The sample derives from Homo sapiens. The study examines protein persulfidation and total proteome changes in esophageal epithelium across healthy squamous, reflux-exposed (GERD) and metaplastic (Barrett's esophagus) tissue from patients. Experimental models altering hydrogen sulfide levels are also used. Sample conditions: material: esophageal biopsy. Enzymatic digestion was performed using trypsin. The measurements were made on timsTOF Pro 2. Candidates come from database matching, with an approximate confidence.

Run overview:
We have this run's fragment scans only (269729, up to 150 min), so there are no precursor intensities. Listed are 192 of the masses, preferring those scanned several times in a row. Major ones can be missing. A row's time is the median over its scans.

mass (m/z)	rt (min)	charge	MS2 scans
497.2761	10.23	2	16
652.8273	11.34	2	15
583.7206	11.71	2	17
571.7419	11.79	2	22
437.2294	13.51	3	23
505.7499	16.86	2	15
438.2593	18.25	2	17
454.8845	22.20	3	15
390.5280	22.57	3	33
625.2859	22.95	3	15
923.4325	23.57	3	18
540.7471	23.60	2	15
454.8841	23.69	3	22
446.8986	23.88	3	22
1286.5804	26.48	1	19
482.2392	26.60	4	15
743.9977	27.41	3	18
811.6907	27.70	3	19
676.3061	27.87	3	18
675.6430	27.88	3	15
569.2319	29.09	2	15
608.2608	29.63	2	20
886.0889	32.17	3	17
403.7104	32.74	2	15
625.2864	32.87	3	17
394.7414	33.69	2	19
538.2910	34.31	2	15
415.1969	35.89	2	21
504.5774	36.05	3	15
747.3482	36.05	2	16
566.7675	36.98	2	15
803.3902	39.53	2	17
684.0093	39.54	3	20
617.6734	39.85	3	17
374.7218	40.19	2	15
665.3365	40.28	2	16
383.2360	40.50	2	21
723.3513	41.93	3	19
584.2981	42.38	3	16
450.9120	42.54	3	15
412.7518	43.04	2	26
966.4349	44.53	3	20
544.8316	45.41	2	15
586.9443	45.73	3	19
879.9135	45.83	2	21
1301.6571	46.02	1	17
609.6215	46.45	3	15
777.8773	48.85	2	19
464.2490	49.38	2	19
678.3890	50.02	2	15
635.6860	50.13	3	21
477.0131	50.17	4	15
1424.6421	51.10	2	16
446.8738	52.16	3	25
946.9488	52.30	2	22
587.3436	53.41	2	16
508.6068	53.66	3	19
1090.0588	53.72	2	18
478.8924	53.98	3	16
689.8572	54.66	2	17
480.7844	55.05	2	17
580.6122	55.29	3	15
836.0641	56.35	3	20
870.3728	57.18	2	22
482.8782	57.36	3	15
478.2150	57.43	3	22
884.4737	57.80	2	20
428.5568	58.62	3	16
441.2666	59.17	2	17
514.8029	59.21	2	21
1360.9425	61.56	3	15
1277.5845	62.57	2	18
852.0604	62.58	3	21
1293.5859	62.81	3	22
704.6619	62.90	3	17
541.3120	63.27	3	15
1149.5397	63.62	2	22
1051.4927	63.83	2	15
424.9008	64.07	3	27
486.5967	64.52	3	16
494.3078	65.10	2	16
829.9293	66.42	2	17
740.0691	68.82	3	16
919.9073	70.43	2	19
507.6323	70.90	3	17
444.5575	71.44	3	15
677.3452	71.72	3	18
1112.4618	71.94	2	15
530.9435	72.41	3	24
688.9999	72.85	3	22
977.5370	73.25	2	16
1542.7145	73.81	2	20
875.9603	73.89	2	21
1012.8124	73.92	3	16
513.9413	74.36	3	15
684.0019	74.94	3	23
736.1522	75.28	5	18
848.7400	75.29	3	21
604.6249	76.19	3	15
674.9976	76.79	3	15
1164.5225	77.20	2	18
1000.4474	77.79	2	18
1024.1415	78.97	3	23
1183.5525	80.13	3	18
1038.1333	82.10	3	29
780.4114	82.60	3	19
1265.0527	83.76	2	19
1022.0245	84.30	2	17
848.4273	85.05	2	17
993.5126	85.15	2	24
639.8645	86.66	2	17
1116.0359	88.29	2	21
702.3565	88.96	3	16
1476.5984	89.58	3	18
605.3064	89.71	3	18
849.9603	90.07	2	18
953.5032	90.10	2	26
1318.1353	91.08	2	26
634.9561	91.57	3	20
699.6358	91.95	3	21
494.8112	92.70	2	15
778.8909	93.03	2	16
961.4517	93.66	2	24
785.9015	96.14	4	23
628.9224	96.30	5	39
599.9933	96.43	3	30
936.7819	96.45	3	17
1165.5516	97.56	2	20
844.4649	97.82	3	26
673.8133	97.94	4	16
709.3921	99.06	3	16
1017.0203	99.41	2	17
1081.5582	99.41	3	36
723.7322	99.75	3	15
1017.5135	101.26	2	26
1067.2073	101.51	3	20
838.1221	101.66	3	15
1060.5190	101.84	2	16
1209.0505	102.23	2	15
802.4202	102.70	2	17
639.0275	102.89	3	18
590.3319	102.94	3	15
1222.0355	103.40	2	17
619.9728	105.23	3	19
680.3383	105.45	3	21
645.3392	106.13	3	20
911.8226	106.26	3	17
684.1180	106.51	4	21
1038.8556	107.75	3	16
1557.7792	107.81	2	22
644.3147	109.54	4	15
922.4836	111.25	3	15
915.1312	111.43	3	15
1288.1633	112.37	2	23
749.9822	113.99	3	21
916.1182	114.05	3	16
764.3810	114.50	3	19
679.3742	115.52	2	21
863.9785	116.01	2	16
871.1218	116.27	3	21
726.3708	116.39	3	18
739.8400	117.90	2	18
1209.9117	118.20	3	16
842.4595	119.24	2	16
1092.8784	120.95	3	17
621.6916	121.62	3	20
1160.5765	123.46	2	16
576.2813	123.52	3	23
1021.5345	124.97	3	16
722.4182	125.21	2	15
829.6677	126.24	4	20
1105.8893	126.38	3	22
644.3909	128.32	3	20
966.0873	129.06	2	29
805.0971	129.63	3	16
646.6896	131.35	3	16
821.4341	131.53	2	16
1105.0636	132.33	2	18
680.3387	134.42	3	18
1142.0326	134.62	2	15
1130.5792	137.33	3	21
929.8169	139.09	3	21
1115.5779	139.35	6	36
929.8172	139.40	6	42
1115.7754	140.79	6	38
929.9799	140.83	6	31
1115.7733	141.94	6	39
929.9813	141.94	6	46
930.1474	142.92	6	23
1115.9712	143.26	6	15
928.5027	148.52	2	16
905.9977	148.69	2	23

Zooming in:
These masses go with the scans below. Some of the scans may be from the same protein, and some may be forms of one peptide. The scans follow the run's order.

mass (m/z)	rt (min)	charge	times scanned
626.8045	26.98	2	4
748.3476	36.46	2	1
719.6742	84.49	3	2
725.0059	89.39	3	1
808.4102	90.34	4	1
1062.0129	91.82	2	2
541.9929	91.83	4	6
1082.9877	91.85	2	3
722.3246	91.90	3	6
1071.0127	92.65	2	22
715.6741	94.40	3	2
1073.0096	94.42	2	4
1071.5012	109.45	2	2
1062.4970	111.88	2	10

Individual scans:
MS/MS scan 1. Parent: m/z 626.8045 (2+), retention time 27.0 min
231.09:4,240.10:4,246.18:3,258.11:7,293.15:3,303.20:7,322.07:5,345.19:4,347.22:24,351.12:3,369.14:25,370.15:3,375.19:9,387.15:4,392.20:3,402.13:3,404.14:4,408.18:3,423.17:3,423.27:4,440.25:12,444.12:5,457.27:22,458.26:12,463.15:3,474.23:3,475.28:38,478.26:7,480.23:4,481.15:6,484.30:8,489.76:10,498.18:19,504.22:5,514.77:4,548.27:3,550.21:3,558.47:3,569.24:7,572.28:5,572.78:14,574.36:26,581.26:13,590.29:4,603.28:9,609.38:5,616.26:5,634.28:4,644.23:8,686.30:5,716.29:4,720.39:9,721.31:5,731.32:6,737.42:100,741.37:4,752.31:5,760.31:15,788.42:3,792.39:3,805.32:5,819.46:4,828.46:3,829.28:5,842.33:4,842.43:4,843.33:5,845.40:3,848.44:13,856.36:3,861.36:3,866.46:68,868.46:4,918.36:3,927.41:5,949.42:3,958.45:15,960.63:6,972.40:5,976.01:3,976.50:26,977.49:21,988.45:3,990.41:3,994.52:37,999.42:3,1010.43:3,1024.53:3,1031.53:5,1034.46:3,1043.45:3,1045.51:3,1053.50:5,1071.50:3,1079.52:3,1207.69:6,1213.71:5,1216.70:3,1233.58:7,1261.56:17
Proposed sequence: EEQEYVQTVK
Estimated probability: 99%
Other contenders: none found
Source protein: Annexin A1 (ANXA1, P04083)
Fragment matches: 246.18 y(2) | 347.22 y(3) | 475.28 y(4) | 574.36 y(5) | 737.42 y(6) | 866.46 y(7) | 994.52 y(8) | 387.15 b(3) | 457.27 y(4)-H2O | 458.26 y(4)-NH3 | 720.39 y(6)-NH3 | 848.44 y(7)-H2O | 976.50 y(8)-H2O | 977.49 y(8)-NH3 | 369.14 b(3)-H2O | 498.18 b(4)-H2O | 760.31 b(6)-H2O | 990.41 b(8)-NH3 | 240.10 internal EQ-H2O | 258.11 internal EQ | 550.21 internal EQEY

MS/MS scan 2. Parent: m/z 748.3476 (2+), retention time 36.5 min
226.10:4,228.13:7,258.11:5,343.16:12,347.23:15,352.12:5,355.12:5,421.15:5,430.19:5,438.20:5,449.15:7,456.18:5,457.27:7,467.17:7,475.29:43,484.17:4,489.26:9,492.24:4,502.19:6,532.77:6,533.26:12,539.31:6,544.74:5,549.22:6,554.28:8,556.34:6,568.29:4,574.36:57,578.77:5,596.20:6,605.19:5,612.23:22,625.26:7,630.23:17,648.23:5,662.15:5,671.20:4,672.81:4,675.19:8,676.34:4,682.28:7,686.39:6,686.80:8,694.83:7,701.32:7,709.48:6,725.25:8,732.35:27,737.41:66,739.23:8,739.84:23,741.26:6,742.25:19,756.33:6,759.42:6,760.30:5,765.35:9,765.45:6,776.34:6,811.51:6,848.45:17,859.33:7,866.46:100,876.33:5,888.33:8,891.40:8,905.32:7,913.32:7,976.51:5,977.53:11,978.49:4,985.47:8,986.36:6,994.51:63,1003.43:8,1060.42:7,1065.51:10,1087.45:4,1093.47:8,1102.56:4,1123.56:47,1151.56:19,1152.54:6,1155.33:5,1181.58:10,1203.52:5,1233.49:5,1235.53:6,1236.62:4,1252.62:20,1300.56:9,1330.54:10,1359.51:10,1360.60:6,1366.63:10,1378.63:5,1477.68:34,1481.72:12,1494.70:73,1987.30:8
Compared with scan 1, this peptide measures about 243.09 Da heavier. Recurring here: that scan's y(4), y(5), y(6), y(7) and y(8). Moved by the same mass: that scan's b(3) to 630.23 (b(5) here).
Proposed sequence: ENEEQEYVQTVK
Estimated probability: 99%
Other contenders: none found
Source protein: Annexin A1 (ANXA1, P04083)
Fragment matches: 347.23 y(3) | 475.29 y(4) | 574.36 y(5) | 737.41 y(6) | 866.46 y(7) | 994.51 y(8) | 1123.56 y(9) | 1252.62 y(10) | 1366.63 y(11) | 630.23 b(5) | 457.27 y(4)-H2O | 556.34 y(5)-H2O | 848.45 y(7)-H2O | 976.51 y(8)-H2O | 489.26 y(8)-NH3++ | 355.12 b(3)-H2O | 484.17 b(4)-H2O | 612.23 b(5)-H2O | 741.26 b(6)-H2O | 742.25 b(6)-NH3 | 905.32 b(7)-NH3 | 1233.49 b(10)-NH3 | 739.84 precursor-NH3++ | 228.13 internal VQ

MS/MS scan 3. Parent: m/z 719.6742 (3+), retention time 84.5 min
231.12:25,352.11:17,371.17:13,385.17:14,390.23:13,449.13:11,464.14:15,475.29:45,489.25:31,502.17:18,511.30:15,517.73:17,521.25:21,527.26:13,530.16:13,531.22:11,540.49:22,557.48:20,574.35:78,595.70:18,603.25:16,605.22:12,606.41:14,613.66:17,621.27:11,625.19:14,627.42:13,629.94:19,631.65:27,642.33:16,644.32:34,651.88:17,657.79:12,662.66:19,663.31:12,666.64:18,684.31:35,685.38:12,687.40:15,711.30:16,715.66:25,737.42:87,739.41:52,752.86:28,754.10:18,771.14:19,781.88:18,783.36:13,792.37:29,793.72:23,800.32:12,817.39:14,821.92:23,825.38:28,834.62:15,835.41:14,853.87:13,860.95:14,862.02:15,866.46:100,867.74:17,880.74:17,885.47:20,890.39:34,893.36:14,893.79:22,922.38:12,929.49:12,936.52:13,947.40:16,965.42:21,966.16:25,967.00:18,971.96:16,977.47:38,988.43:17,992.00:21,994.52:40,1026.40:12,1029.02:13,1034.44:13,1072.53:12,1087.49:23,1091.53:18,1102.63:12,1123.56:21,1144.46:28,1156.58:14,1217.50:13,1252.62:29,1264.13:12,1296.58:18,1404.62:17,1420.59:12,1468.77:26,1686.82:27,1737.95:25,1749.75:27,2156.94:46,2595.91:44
Proposed sequence: QAW[Oxidation]FIENEEQEYVQTVK
Estimated probability: 35%
Other contenders: none found
Source protein: Annexin A1 (ANXA1, P04083), if the peptide is right
Fragment matches: 475.29 y(4) | 574.35 y(5) | 737.42 y(6) | 866.46 y(7) | 994.52 y(8) | 1123.56 y(9) | 1252.62 y(10) | 1034.44 b(8) | 1420.59 b(11) | 977.47 y(8)-NH3 | 489.25 y(8)-NH3++ | 644.32 b(5)-H2O

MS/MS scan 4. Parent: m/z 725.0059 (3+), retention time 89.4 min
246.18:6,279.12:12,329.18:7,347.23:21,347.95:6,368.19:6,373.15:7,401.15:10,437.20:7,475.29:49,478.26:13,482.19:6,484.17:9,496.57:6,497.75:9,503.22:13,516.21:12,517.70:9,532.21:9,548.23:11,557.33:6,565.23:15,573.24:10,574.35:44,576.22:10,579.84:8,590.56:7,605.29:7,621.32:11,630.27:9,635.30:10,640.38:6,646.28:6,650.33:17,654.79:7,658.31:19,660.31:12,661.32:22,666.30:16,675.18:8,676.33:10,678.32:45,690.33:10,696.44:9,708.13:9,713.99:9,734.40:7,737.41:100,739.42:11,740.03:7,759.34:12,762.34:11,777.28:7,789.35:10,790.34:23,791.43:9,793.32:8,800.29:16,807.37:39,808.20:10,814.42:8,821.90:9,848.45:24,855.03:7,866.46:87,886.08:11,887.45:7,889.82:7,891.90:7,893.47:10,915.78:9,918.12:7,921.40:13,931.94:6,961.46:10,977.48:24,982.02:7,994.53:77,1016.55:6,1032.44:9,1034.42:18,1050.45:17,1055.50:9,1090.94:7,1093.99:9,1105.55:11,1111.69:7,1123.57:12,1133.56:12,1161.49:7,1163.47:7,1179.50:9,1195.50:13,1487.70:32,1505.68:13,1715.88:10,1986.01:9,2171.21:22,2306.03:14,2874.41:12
Relative to scan 2, this peptide measures about 677.32 Da heavier. Recurring here: that scan's y(3), y(4), y(5), y(6), y(7), y(8) and y(9).
Proposed sequence: QAW[Dioxidation]FIENEEQEYVQTVK
Estimated probability: 85%
Other contenders: none found
Source protein: Annexin A1 (ANXA1, P04083)
Fragment matches: 246.18 y(2) | 347.23 y(3) | 475.29 y(4) | 574.35 y(5) | 737.41 y(6) | 866.46 y(7) | 994.53 y(8) | 1123.57 y(9) | 565.23 b(4) | 678.32 b(5) | 807.37 b(6) | 921.40 b(7) | 1050.45 b(8) | 1179.50 b(9) | 557.33 y(5)-NH3 | 848.45 y(7)-H2O | 977.48 y(8)-NH3 | 1105.55 y(9)-H2O | 401.15 b(3)-NH3 | 660.31 b(5)-H2O | 789.35 b(6)-H2O | 790.34 b(6)-NH3 | 1032.44 b(8)-H2O | 1161.49 b(9)-H2O | 650.33 a(5) | 329.18 internal VQT

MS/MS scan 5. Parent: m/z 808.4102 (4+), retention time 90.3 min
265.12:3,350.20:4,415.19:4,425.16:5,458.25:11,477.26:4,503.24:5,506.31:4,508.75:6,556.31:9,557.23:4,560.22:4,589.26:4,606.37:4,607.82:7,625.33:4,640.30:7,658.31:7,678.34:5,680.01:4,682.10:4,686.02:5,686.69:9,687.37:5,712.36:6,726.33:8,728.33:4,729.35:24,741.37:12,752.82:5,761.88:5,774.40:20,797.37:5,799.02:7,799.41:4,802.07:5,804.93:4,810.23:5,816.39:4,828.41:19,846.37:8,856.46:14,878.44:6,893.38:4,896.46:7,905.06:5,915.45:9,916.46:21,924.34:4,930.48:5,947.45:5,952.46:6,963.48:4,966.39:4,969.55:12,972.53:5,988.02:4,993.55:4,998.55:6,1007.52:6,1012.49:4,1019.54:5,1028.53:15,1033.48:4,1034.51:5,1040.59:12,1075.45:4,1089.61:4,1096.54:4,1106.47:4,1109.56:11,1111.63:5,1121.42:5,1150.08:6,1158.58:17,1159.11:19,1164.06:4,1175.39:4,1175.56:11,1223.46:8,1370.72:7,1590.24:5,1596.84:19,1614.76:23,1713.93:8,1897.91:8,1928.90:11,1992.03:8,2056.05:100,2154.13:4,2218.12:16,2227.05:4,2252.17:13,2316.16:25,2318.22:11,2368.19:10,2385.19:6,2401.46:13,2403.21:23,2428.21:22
Proposed sequence: none found

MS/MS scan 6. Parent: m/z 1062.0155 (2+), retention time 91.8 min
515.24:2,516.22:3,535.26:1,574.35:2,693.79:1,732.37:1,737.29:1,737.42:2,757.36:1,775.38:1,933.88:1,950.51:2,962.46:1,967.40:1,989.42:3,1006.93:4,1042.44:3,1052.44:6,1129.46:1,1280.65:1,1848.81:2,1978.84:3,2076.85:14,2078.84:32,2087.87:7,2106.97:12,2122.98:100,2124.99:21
Proposed sequence: QAWFIENE[Dehydrated]EQEYVQTVK
Estimated probability: 10%
Other contenders: QAWFIENEE[Dehydrated]QEYVQTVK (10%); QAWFIENEEQE[Dehydrated]YVQTVK (10%)
Positional isomers that this scan does not fully resolve.
Source protein: Annexin A1 (ANXA1, P04083), if the peptide is right
Fragment matches (top candidate): 574.35 y(5) | 737.42 y(6) | 962.46 y(15)++ | 775.38 b(6) | 515.24 b(4)-H2O | 516.22 b(4)-NH3 | 757.36 b(6)-H2O

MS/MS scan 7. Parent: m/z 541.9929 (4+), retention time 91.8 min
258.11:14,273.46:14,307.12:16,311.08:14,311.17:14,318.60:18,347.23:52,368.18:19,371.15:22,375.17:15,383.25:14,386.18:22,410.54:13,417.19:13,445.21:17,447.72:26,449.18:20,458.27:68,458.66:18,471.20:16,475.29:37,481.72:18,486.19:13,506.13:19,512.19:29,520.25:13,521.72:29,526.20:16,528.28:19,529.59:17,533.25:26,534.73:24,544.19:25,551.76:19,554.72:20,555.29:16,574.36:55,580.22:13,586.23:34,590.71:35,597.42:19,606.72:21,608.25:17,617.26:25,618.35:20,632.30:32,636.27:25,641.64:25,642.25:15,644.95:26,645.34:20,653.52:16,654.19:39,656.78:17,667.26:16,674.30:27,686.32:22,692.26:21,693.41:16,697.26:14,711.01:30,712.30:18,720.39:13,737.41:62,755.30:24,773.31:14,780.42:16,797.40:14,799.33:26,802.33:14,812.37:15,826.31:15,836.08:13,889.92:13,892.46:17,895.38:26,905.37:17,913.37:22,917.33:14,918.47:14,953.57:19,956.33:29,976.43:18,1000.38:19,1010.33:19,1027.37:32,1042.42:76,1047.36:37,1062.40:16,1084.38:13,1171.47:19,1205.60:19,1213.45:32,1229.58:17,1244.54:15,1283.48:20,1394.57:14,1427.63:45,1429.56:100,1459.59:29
Compared with scan 4, the neutral mass is about 8.05 Da lighter. The peaks in common include that scan's y(3), y(4), y(5) and y(6). Moved by the same mass: that scan's b(6) to 799.33, b(7) to 913.37, b(8) to 1042.42, b(9) to 1171.47.
Proposed sequence: QAWFIENEEQEYVQTVK plus an aluminium ion in place of three protons (+23.958 Da), site not determined
Estimated probability: 90%
Other contenders: none found
Source protein: Annexin A1 (ANXA1, P04083)
Fragment matches: 347.23 y(3) | 475.29 y(4) | 574.36 y(5) | 737.41 y(6) | 386.18 b(3) | 533.25 b(4) | 799.33 b(6) | 913.37 b(7) | 1042.42 b(8) | 1171.47 b(9) | 458.27 y(4)-NH3 | 720.39 y(6)-NH3 | 368.18 b(3)-H2O | 895.38 b(7)-H2O

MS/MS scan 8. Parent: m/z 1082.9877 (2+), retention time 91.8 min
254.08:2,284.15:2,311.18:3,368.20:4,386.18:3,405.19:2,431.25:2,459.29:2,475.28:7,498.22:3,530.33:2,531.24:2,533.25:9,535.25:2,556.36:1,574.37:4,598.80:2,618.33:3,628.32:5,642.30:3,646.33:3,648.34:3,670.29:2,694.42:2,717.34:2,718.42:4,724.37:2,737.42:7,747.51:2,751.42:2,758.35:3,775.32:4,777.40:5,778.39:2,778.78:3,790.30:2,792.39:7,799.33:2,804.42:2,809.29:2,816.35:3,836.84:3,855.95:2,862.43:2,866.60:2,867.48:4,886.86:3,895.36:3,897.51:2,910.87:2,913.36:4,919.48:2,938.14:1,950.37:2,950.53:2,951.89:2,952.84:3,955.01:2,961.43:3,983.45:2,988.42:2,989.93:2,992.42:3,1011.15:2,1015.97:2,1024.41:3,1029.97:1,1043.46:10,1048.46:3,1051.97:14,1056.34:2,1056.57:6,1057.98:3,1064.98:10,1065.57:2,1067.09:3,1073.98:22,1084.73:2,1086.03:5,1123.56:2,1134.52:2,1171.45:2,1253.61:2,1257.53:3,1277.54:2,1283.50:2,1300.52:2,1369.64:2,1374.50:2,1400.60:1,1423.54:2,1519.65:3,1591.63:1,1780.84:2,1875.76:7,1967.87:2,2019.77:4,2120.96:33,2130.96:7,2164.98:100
Same neutral mass as scan 7, in a different charge state and at about the same time. Shared peaks include scan 7's b(3), b(4), b(6), b(7), b(9), y(4) and y(6).
Proposed sequence: QAWFIENEEQEYVQTVK + an aluminium ion in place of three protons (+23.958 Da) (site open)
Estimated probability: 90%
Other contenders: none found
Source protein: Annexin A1 (ANXA1, P04083)
Fragment matches: 475.28 y(4) | 737.42 y(6) | 1123.56 y(9) | 1519.65 y(12) | 983.45 y(15)++ | 386.18 b(3) | 533.25 b(4) | 646.33 b(5) | 799.33 b(6) | 913.36 b(7) | 1171.45 b(9) | 1591.63 b(12) | 628.32 b(5)-H2O | 895.36 b(7)-H2O | 1024.41 b(8)-H2O | 1073.98 precursor-H2O++ | 2164.98 precursor

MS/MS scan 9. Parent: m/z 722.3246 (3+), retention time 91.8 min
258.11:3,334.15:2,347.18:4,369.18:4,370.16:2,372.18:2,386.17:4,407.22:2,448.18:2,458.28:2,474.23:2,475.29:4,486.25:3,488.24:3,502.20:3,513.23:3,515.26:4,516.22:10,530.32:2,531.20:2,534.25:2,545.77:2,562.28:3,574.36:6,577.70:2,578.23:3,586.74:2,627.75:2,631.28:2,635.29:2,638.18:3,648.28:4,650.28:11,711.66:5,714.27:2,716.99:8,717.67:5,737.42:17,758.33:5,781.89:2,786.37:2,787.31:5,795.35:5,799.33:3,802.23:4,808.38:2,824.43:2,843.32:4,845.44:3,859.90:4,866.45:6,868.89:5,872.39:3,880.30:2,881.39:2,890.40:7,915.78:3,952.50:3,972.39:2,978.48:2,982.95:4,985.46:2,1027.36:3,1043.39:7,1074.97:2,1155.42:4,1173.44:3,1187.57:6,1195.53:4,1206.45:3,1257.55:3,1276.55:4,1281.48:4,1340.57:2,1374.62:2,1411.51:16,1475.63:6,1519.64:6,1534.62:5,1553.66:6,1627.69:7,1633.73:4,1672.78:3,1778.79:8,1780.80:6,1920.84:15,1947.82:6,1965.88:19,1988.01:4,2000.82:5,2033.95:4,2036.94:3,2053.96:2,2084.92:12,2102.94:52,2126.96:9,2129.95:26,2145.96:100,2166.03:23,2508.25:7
The same neutral mass as scan 8, in a different charge state and at about the same time. A modification may sit on another residue here, which would move the fragments between the two sites. Recurring here: scan 8's b(3), y(4), y(6) and y(12).
Proposed sequence: QAWFIENEEQEYVQTVK with an aluminium ion in place of three protons (+23.958 Da); the site is not settled
Estimated probability: 90%
Other contenders: none found
Source protein: Annexin A1 (ANXA1, P04083)
Fragment matches: 475.29 y(4) | 574.36 y(5) | 737.42 y(6) | 866.45 y(7) | 562.28 y(9)++ | 1276.55 y(10) | 1519.64 y(12) | 890.40 y(14)++ | 1965.88 y(15) | 2036.94 y(16) | 386.17 b(3) | 881.39 y(14)-H2O++ | 516.22 b(4)-NH3 | 872.39 b(7)-NH3 | 1411.51 b(11)-NH3

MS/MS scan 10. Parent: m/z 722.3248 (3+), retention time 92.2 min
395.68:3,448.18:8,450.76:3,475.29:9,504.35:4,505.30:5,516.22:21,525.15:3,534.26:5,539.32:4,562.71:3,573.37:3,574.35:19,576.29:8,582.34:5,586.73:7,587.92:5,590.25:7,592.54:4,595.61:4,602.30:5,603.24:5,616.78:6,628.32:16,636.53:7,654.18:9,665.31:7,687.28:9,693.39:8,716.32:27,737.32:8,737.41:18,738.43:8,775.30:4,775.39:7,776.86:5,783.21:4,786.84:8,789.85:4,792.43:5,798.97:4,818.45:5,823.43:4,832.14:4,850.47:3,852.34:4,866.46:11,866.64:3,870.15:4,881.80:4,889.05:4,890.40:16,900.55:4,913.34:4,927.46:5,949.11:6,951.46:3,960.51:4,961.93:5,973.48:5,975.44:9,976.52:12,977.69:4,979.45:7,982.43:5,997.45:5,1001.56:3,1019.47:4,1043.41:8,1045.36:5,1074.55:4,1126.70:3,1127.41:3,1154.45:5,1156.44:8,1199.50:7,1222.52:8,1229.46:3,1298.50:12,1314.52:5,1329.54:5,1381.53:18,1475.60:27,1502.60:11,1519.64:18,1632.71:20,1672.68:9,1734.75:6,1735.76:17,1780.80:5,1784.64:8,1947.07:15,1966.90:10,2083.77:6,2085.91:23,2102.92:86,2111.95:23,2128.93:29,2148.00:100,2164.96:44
Proposed sequence: QAWFIENEEQEYVQTVK with an aluminium ion in place of three protons (+23.958 Da); the site is not settled
Estimated probability: 40%
Other contenders: none found
Source protein: Annexin A1 (ANXA1, P04083), if the peptide is right
Fragment matches: 475.29 y(4) | 574.35 y(5) | 737.41 y(6) | 890.40 y(7) | 1519.64 y(12) | 1632.71 y(13) | 775.39 b(6) | 687.28 y(11)-NH3++ | 1502.60 y(12)-NH3 | 516.22 b(4)-NH3 | 628.32 b(5)-H2O | 1672.68 b(13)-H2O | 716.32 precursor-H2O+++ | 2164.96 precursor

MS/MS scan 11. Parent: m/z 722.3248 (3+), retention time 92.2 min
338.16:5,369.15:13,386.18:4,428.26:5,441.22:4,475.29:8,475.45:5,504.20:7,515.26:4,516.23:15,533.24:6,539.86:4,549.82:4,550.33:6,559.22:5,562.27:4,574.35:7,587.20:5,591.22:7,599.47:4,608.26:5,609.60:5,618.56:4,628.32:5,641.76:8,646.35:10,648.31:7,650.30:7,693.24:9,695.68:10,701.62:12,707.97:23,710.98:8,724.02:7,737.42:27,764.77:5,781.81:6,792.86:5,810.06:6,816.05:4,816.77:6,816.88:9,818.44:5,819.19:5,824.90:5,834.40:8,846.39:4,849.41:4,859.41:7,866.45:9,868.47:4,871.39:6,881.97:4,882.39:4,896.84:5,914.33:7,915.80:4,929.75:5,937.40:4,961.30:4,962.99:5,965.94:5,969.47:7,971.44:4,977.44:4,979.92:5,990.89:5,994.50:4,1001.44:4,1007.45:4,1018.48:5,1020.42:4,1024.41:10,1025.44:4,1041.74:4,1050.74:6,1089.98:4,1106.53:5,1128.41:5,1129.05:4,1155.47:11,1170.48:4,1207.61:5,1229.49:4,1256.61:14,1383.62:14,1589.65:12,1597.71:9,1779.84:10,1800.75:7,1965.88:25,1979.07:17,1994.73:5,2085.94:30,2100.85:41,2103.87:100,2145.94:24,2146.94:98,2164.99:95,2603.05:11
Proposed sequence: QAWFIENEEQEYVQTVK, carrying an aluminium ion in place of three protons (+23.958 Da) at an undetermined site
Estimated probability: 40%
Other contenders: none found
Source protein: Annexin A1 (ANXA1, P04083), if the peptide is right
Fragment matches: 475.29 y(4) | 574.35 y(5) | 737.42 y(6) | 816.88 y(13)++ | 1779.84 y(14) | 1965.88 y(15) | 386.18 b(3) | 533.24 b(4) | 646.35 b(5) | 1018.48 b(8) | 369.15 b(3)-NH3 | 516.23 b(4)-NH3 | 628.32 b(5)-H2O | 1001.44 b(8)-NH3 | 1800.75 b(14)-H2O | 2164.99 precursor

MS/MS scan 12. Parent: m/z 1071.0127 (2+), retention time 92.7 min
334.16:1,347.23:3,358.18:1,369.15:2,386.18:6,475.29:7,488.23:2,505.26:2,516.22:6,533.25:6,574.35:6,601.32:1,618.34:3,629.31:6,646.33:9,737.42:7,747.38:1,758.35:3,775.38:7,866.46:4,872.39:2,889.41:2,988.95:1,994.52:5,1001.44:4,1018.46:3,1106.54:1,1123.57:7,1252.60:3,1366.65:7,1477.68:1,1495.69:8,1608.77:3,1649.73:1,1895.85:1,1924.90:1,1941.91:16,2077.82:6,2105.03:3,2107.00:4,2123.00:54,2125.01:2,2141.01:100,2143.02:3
Compared with scan 7, the neutral mass is about 23.93 Da lighter. Shared peaks include that scan's b(3), b(4), y(3), y(4), y(5) and y(6).
Proposed sequence: QAWFIENEEQEYVQTVK
Estimated probability: 99%
Other contenders: none found
Source protein: Annexin A1 (ANXA1, P04083)
Fragment matches: 347.23 y(3) | 475.29 y(4) | 574.35 y(5) | 737.42 y(6) | 866.46 y(7) | 994.52 y(8) | 1123.57 y(9) | 1252.60 y(10) | 1366.65 y(11) | 1495.69 y(12) | 1608.77 y(13) | 1941.91 y(15) | 386.18 b(3) | 533.25 b(4) | 646.33 b(5) | 775.38 b(6) | 889.41 b(7) | 1018.46 b(8) | 1895.85 b(15) | 1106.54 y(9)-NH3 | 1477.68 y(12)-H2O | 1924.90 y(15)-NH3 | 369.15 b(3)-NH3 | 516.22 b(4)-NH3 | 629.31 b(5)-NH3 | 758.35 b(6)-NH3 | 872.39 b(7)-NH3 | 1001.44 b(8)-NH3 | 358.18 a(3) | 505.26 a(4) | 618.34 a(5) | 747.38 a(6) | 2141.01 precursor | 334.16 internal WF

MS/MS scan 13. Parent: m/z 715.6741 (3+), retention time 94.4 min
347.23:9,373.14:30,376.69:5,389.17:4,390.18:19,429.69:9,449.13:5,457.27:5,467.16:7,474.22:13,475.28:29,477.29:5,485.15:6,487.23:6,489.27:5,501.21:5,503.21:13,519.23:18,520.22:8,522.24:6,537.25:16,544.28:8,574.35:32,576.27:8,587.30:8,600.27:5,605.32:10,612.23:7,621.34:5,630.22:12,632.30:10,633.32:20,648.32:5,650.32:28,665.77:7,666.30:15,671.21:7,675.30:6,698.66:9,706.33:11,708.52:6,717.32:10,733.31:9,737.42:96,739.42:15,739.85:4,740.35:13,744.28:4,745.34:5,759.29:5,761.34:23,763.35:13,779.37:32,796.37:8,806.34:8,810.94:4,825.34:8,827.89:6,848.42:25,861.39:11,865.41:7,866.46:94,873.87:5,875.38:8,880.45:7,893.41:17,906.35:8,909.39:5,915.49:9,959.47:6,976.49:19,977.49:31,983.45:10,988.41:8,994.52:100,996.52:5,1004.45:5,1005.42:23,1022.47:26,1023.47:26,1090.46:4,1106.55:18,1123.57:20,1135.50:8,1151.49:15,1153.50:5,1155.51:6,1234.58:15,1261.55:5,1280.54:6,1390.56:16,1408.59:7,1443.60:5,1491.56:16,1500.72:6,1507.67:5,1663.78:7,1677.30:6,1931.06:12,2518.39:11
Relative to scan 12, the neutral mass is about 3.99 Da heavier. Recurring here: that scan's y(3), y(4), y(5), y(6), y(7), y(8) and y(9). Moved by the same mass: scan 12's b(3) to 390.18, b(4) to 537.25, b(5) to 650.32, b(6) to 779.37, b(7) to 893.41.
Proposed sequence: QAW[Trp->Kynurenin]FIENEEQEYVQTVK
Estimated probability: 85%
Other contenders: none found
Source protein: Annexin A1 (ANXA1, P04083)
Fragment matches: 347.23 y(3) | 475.28 y(4) | 574.35 y(5) | 737.42 y(6) | 866.46 y(7) | 994.52 y(8) | 1123.57 y(9) | 390.18 b(3) | 537.25 b(4) | 650.32 b(5) | 779.37 b(6) | 893.41 b(7) | 1022.47 b(8) | 1151.49 b(9) | 1408.59 b(11) | 457.27 y(4)-H2O | 977.49 y(8)-NH3 | 1106.55 y(9)-NH3 | 1234.58 y(10)-H2O | 675.30 y(11)-NH3++ | 739.85 y(12)-NH3++ | 796.37 y(13)-NH3++ | 373.14 b(3)-NH3 | 519.23 b(4)-H2O | 520.22 b(4)-NH3 | 1004.45 b(8)-H2O | 1005.42 b(8)-NH3 | 1261.55 b(10)-H2O | 1390.56 b(11)-H2O | 1023.47 b(8) isotope

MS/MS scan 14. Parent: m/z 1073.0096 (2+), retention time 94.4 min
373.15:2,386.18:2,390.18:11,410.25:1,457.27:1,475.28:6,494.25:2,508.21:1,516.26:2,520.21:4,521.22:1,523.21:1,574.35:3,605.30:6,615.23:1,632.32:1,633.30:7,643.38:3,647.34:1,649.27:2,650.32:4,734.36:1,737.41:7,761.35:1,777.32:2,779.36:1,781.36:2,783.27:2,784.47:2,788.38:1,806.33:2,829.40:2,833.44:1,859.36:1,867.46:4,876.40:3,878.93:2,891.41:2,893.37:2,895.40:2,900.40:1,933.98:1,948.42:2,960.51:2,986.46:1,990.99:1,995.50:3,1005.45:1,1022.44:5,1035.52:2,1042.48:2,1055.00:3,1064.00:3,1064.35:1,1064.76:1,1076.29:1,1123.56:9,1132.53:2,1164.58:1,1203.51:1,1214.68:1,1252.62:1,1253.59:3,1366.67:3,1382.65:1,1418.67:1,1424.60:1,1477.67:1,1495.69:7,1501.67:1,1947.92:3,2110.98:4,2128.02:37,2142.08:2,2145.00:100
The same neutral mass as scan 13, at another charge and at about the same time. The peaks in common include that scan's b(3), b(5), b(6), y(4), y(5), y(6) and y(9).
Proposed sequence: QAW[Trp->Kynurenin]FIENEEQEYVQTVK
Estimated probability: 85%
Other contenders: none found
Source protein: Annexin A1 (ANXA1, P04083)
Fragment matches: 475.28 y(4) | 574.35 y(5) | 737.41 y(6) | 1123.56 y(9) | 1252.62 y(10) | 1366.67 y(11) | 1495.69 y(12) | 390.18 b(3) | 650.32 b(5) | 779.36 b(6) | 1022.44 b(8) | 457.27 y(4)-H2O | 1477.67 y(12)-H2O | 373.15 b(3)-NH3 | 520.21 b(4)-NH3 | 632.32 b(5)-H2O | 633.30 b(5)-NH3 | 761.35 b(6)-H2O | 876.40 b(7)-NH3 | 1005.45 b(8)-NH3 | 1064.00 precursor-H2O++ | 2145.00 precursor

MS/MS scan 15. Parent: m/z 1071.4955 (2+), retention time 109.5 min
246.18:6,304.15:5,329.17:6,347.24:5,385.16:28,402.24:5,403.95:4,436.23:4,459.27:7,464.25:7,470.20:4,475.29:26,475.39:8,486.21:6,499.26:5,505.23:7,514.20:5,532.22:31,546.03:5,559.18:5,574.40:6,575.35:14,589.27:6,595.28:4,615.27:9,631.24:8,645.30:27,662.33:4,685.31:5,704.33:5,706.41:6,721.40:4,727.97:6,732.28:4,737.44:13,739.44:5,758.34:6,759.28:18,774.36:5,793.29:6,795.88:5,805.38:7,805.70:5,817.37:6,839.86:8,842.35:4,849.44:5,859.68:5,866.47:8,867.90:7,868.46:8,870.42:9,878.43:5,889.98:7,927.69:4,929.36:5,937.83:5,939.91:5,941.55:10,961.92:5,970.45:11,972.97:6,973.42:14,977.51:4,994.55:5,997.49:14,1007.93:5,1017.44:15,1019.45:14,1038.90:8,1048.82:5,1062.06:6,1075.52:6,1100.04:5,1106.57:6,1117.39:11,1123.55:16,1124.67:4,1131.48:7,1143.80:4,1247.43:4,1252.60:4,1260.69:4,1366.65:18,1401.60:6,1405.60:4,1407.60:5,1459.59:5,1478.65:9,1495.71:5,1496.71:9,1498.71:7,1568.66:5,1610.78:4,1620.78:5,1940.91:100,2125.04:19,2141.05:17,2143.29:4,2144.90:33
Compared with scan 12, the neutral mass is about 0.97 Da heavier. Recurring here: that scan's y(4), y(7), y(9), y(10), y(11) and y(12).
Proposed sequence: Q[Deamidated]AWFIENEEQEYVQTVK
Estimated probability: 98%
Other contenders: none found
Source protein: Annexin A1 (ANXA1, P04083)
Fragment matches: 246.18 y(2) | 475.29 y(4) | 866.47 y(7) | 1123.55 y(9) | 1252.60 y(10) | 1366.65 y(11) | 1495.71 y(12) | 878.43 y(14)++ | 1019.45 b(8) | 1405.60 b(11) | 1568.66 b(12) | 849.44 y(7)-NH3 | 977.51 y(8)-NH3 | 1478.65 y(12)-NH3 | 795.88 y(13)-H2O++ | 758.34 b(6)-H2O | 1131.48 b(9)-NH3

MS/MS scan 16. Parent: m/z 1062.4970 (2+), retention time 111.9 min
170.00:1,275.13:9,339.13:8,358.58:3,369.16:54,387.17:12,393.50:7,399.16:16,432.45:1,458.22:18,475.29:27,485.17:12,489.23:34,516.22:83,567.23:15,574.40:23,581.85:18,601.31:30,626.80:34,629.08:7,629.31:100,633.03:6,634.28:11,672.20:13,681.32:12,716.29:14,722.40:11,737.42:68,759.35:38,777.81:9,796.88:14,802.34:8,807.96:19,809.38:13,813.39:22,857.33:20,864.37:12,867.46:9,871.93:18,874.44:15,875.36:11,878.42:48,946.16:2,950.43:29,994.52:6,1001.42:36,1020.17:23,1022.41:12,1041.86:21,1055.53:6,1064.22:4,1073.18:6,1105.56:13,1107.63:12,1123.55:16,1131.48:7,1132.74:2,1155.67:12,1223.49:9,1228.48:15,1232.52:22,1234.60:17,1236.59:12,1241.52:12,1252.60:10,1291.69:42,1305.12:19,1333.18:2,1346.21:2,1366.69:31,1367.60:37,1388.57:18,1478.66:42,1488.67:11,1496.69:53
Against scan 12, this peptide measures about 17.03 Da lighter. Shared peaks include that scan's y(4), y(6), y(8), y(9) and y(10). Shifted by that mass: scan 12's b(3) to 369.16, b(4) to 516.22, b(5) to 629.31, b(8) to 1001.42.
Proposed sequence: [Gln->pyro-Glu]-QAWFIENEEQEYVQTVK
Estimated probability: 99%
Other contenders: none found
Source protein: Annexin A1 (ANXA1, P04083)
Fragment matches: 475.29 y(4) | 737.42 y(6) | 994.52 y(8) | 1123.55 y(9) | 1252.60 y(10) | 626.80 y(10)++ | 878.42 y(14)++ | 369.16 b(3) | 516.22 b(4) | 629.31 b(5) | 1001.42 b(8) | 1105.56 y(9)-H2O | 1234.60 y(10)-H2O | 1478.66 y(12)-NH3 | 1241.52 b(10)-NH3 | 601.31 a(5)

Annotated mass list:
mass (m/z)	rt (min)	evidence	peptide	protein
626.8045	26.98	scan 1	EEQEYVQTVK	ANXA1
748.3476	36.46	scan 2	ENEEQEYVQTVK	ANXA1
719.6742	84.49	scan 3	QAW[Oxidation]FIENEEQEYVQTVK (only a guess)	ANXA1, if the peptide is right
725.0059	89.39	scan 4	QAW[Dioxidation]FIENEEQEYVQTVK	ANXA1
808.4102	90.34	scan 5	unknown	-
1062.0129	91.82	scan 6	QAWFIENE[Dehydrated]EQEYVQTVK (only a guess)	ANXA1, if the peptide is right
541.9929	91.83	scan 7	QAWFIENEEQEYVQTVK, carrying an aluminium ion in place of three protons (+23.958 Da) at an undetermined site	ANXA1
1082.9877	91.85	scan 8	QAWFIENEEQEYVQTVK with an aluminium ion in place of three protons (+23.958 Da) (unlocalised)	ANXA1
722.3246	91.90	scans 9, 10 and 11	QAWFIENEEQEYVQTVK plus an aluminium ion in place of three protons (+23.958 Da), site not determined	ANXA1
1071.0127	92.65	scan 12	QAWFIENEEQEYVQTVK	ANXA1
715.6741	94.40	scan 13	QAW[Trp->Kynurenin]FIENEEQEYVQTVK	ANXA1
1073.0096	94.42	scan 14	QAW[Trp->Kynurenin]FIENEEQEYVQTVK	ANXA1
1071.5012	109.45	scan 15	Q[Deamidated]AWFIENEEQEYVQTVK	ANXA1
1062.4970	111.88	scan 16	[Gln->pyro-Glu]-QAWFIENEEQEYVQTVK	ANXA1

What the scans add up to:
- Scans 1, 2, 4, 7, 8, 9, 12, 13, 14, 15 and 16: 3 peptides of Annexin A1 (ANXA1, P04083). These scans cover residues 10-26 of its 346 residues. Scans 3, 6, 10 and 11 may belong here too.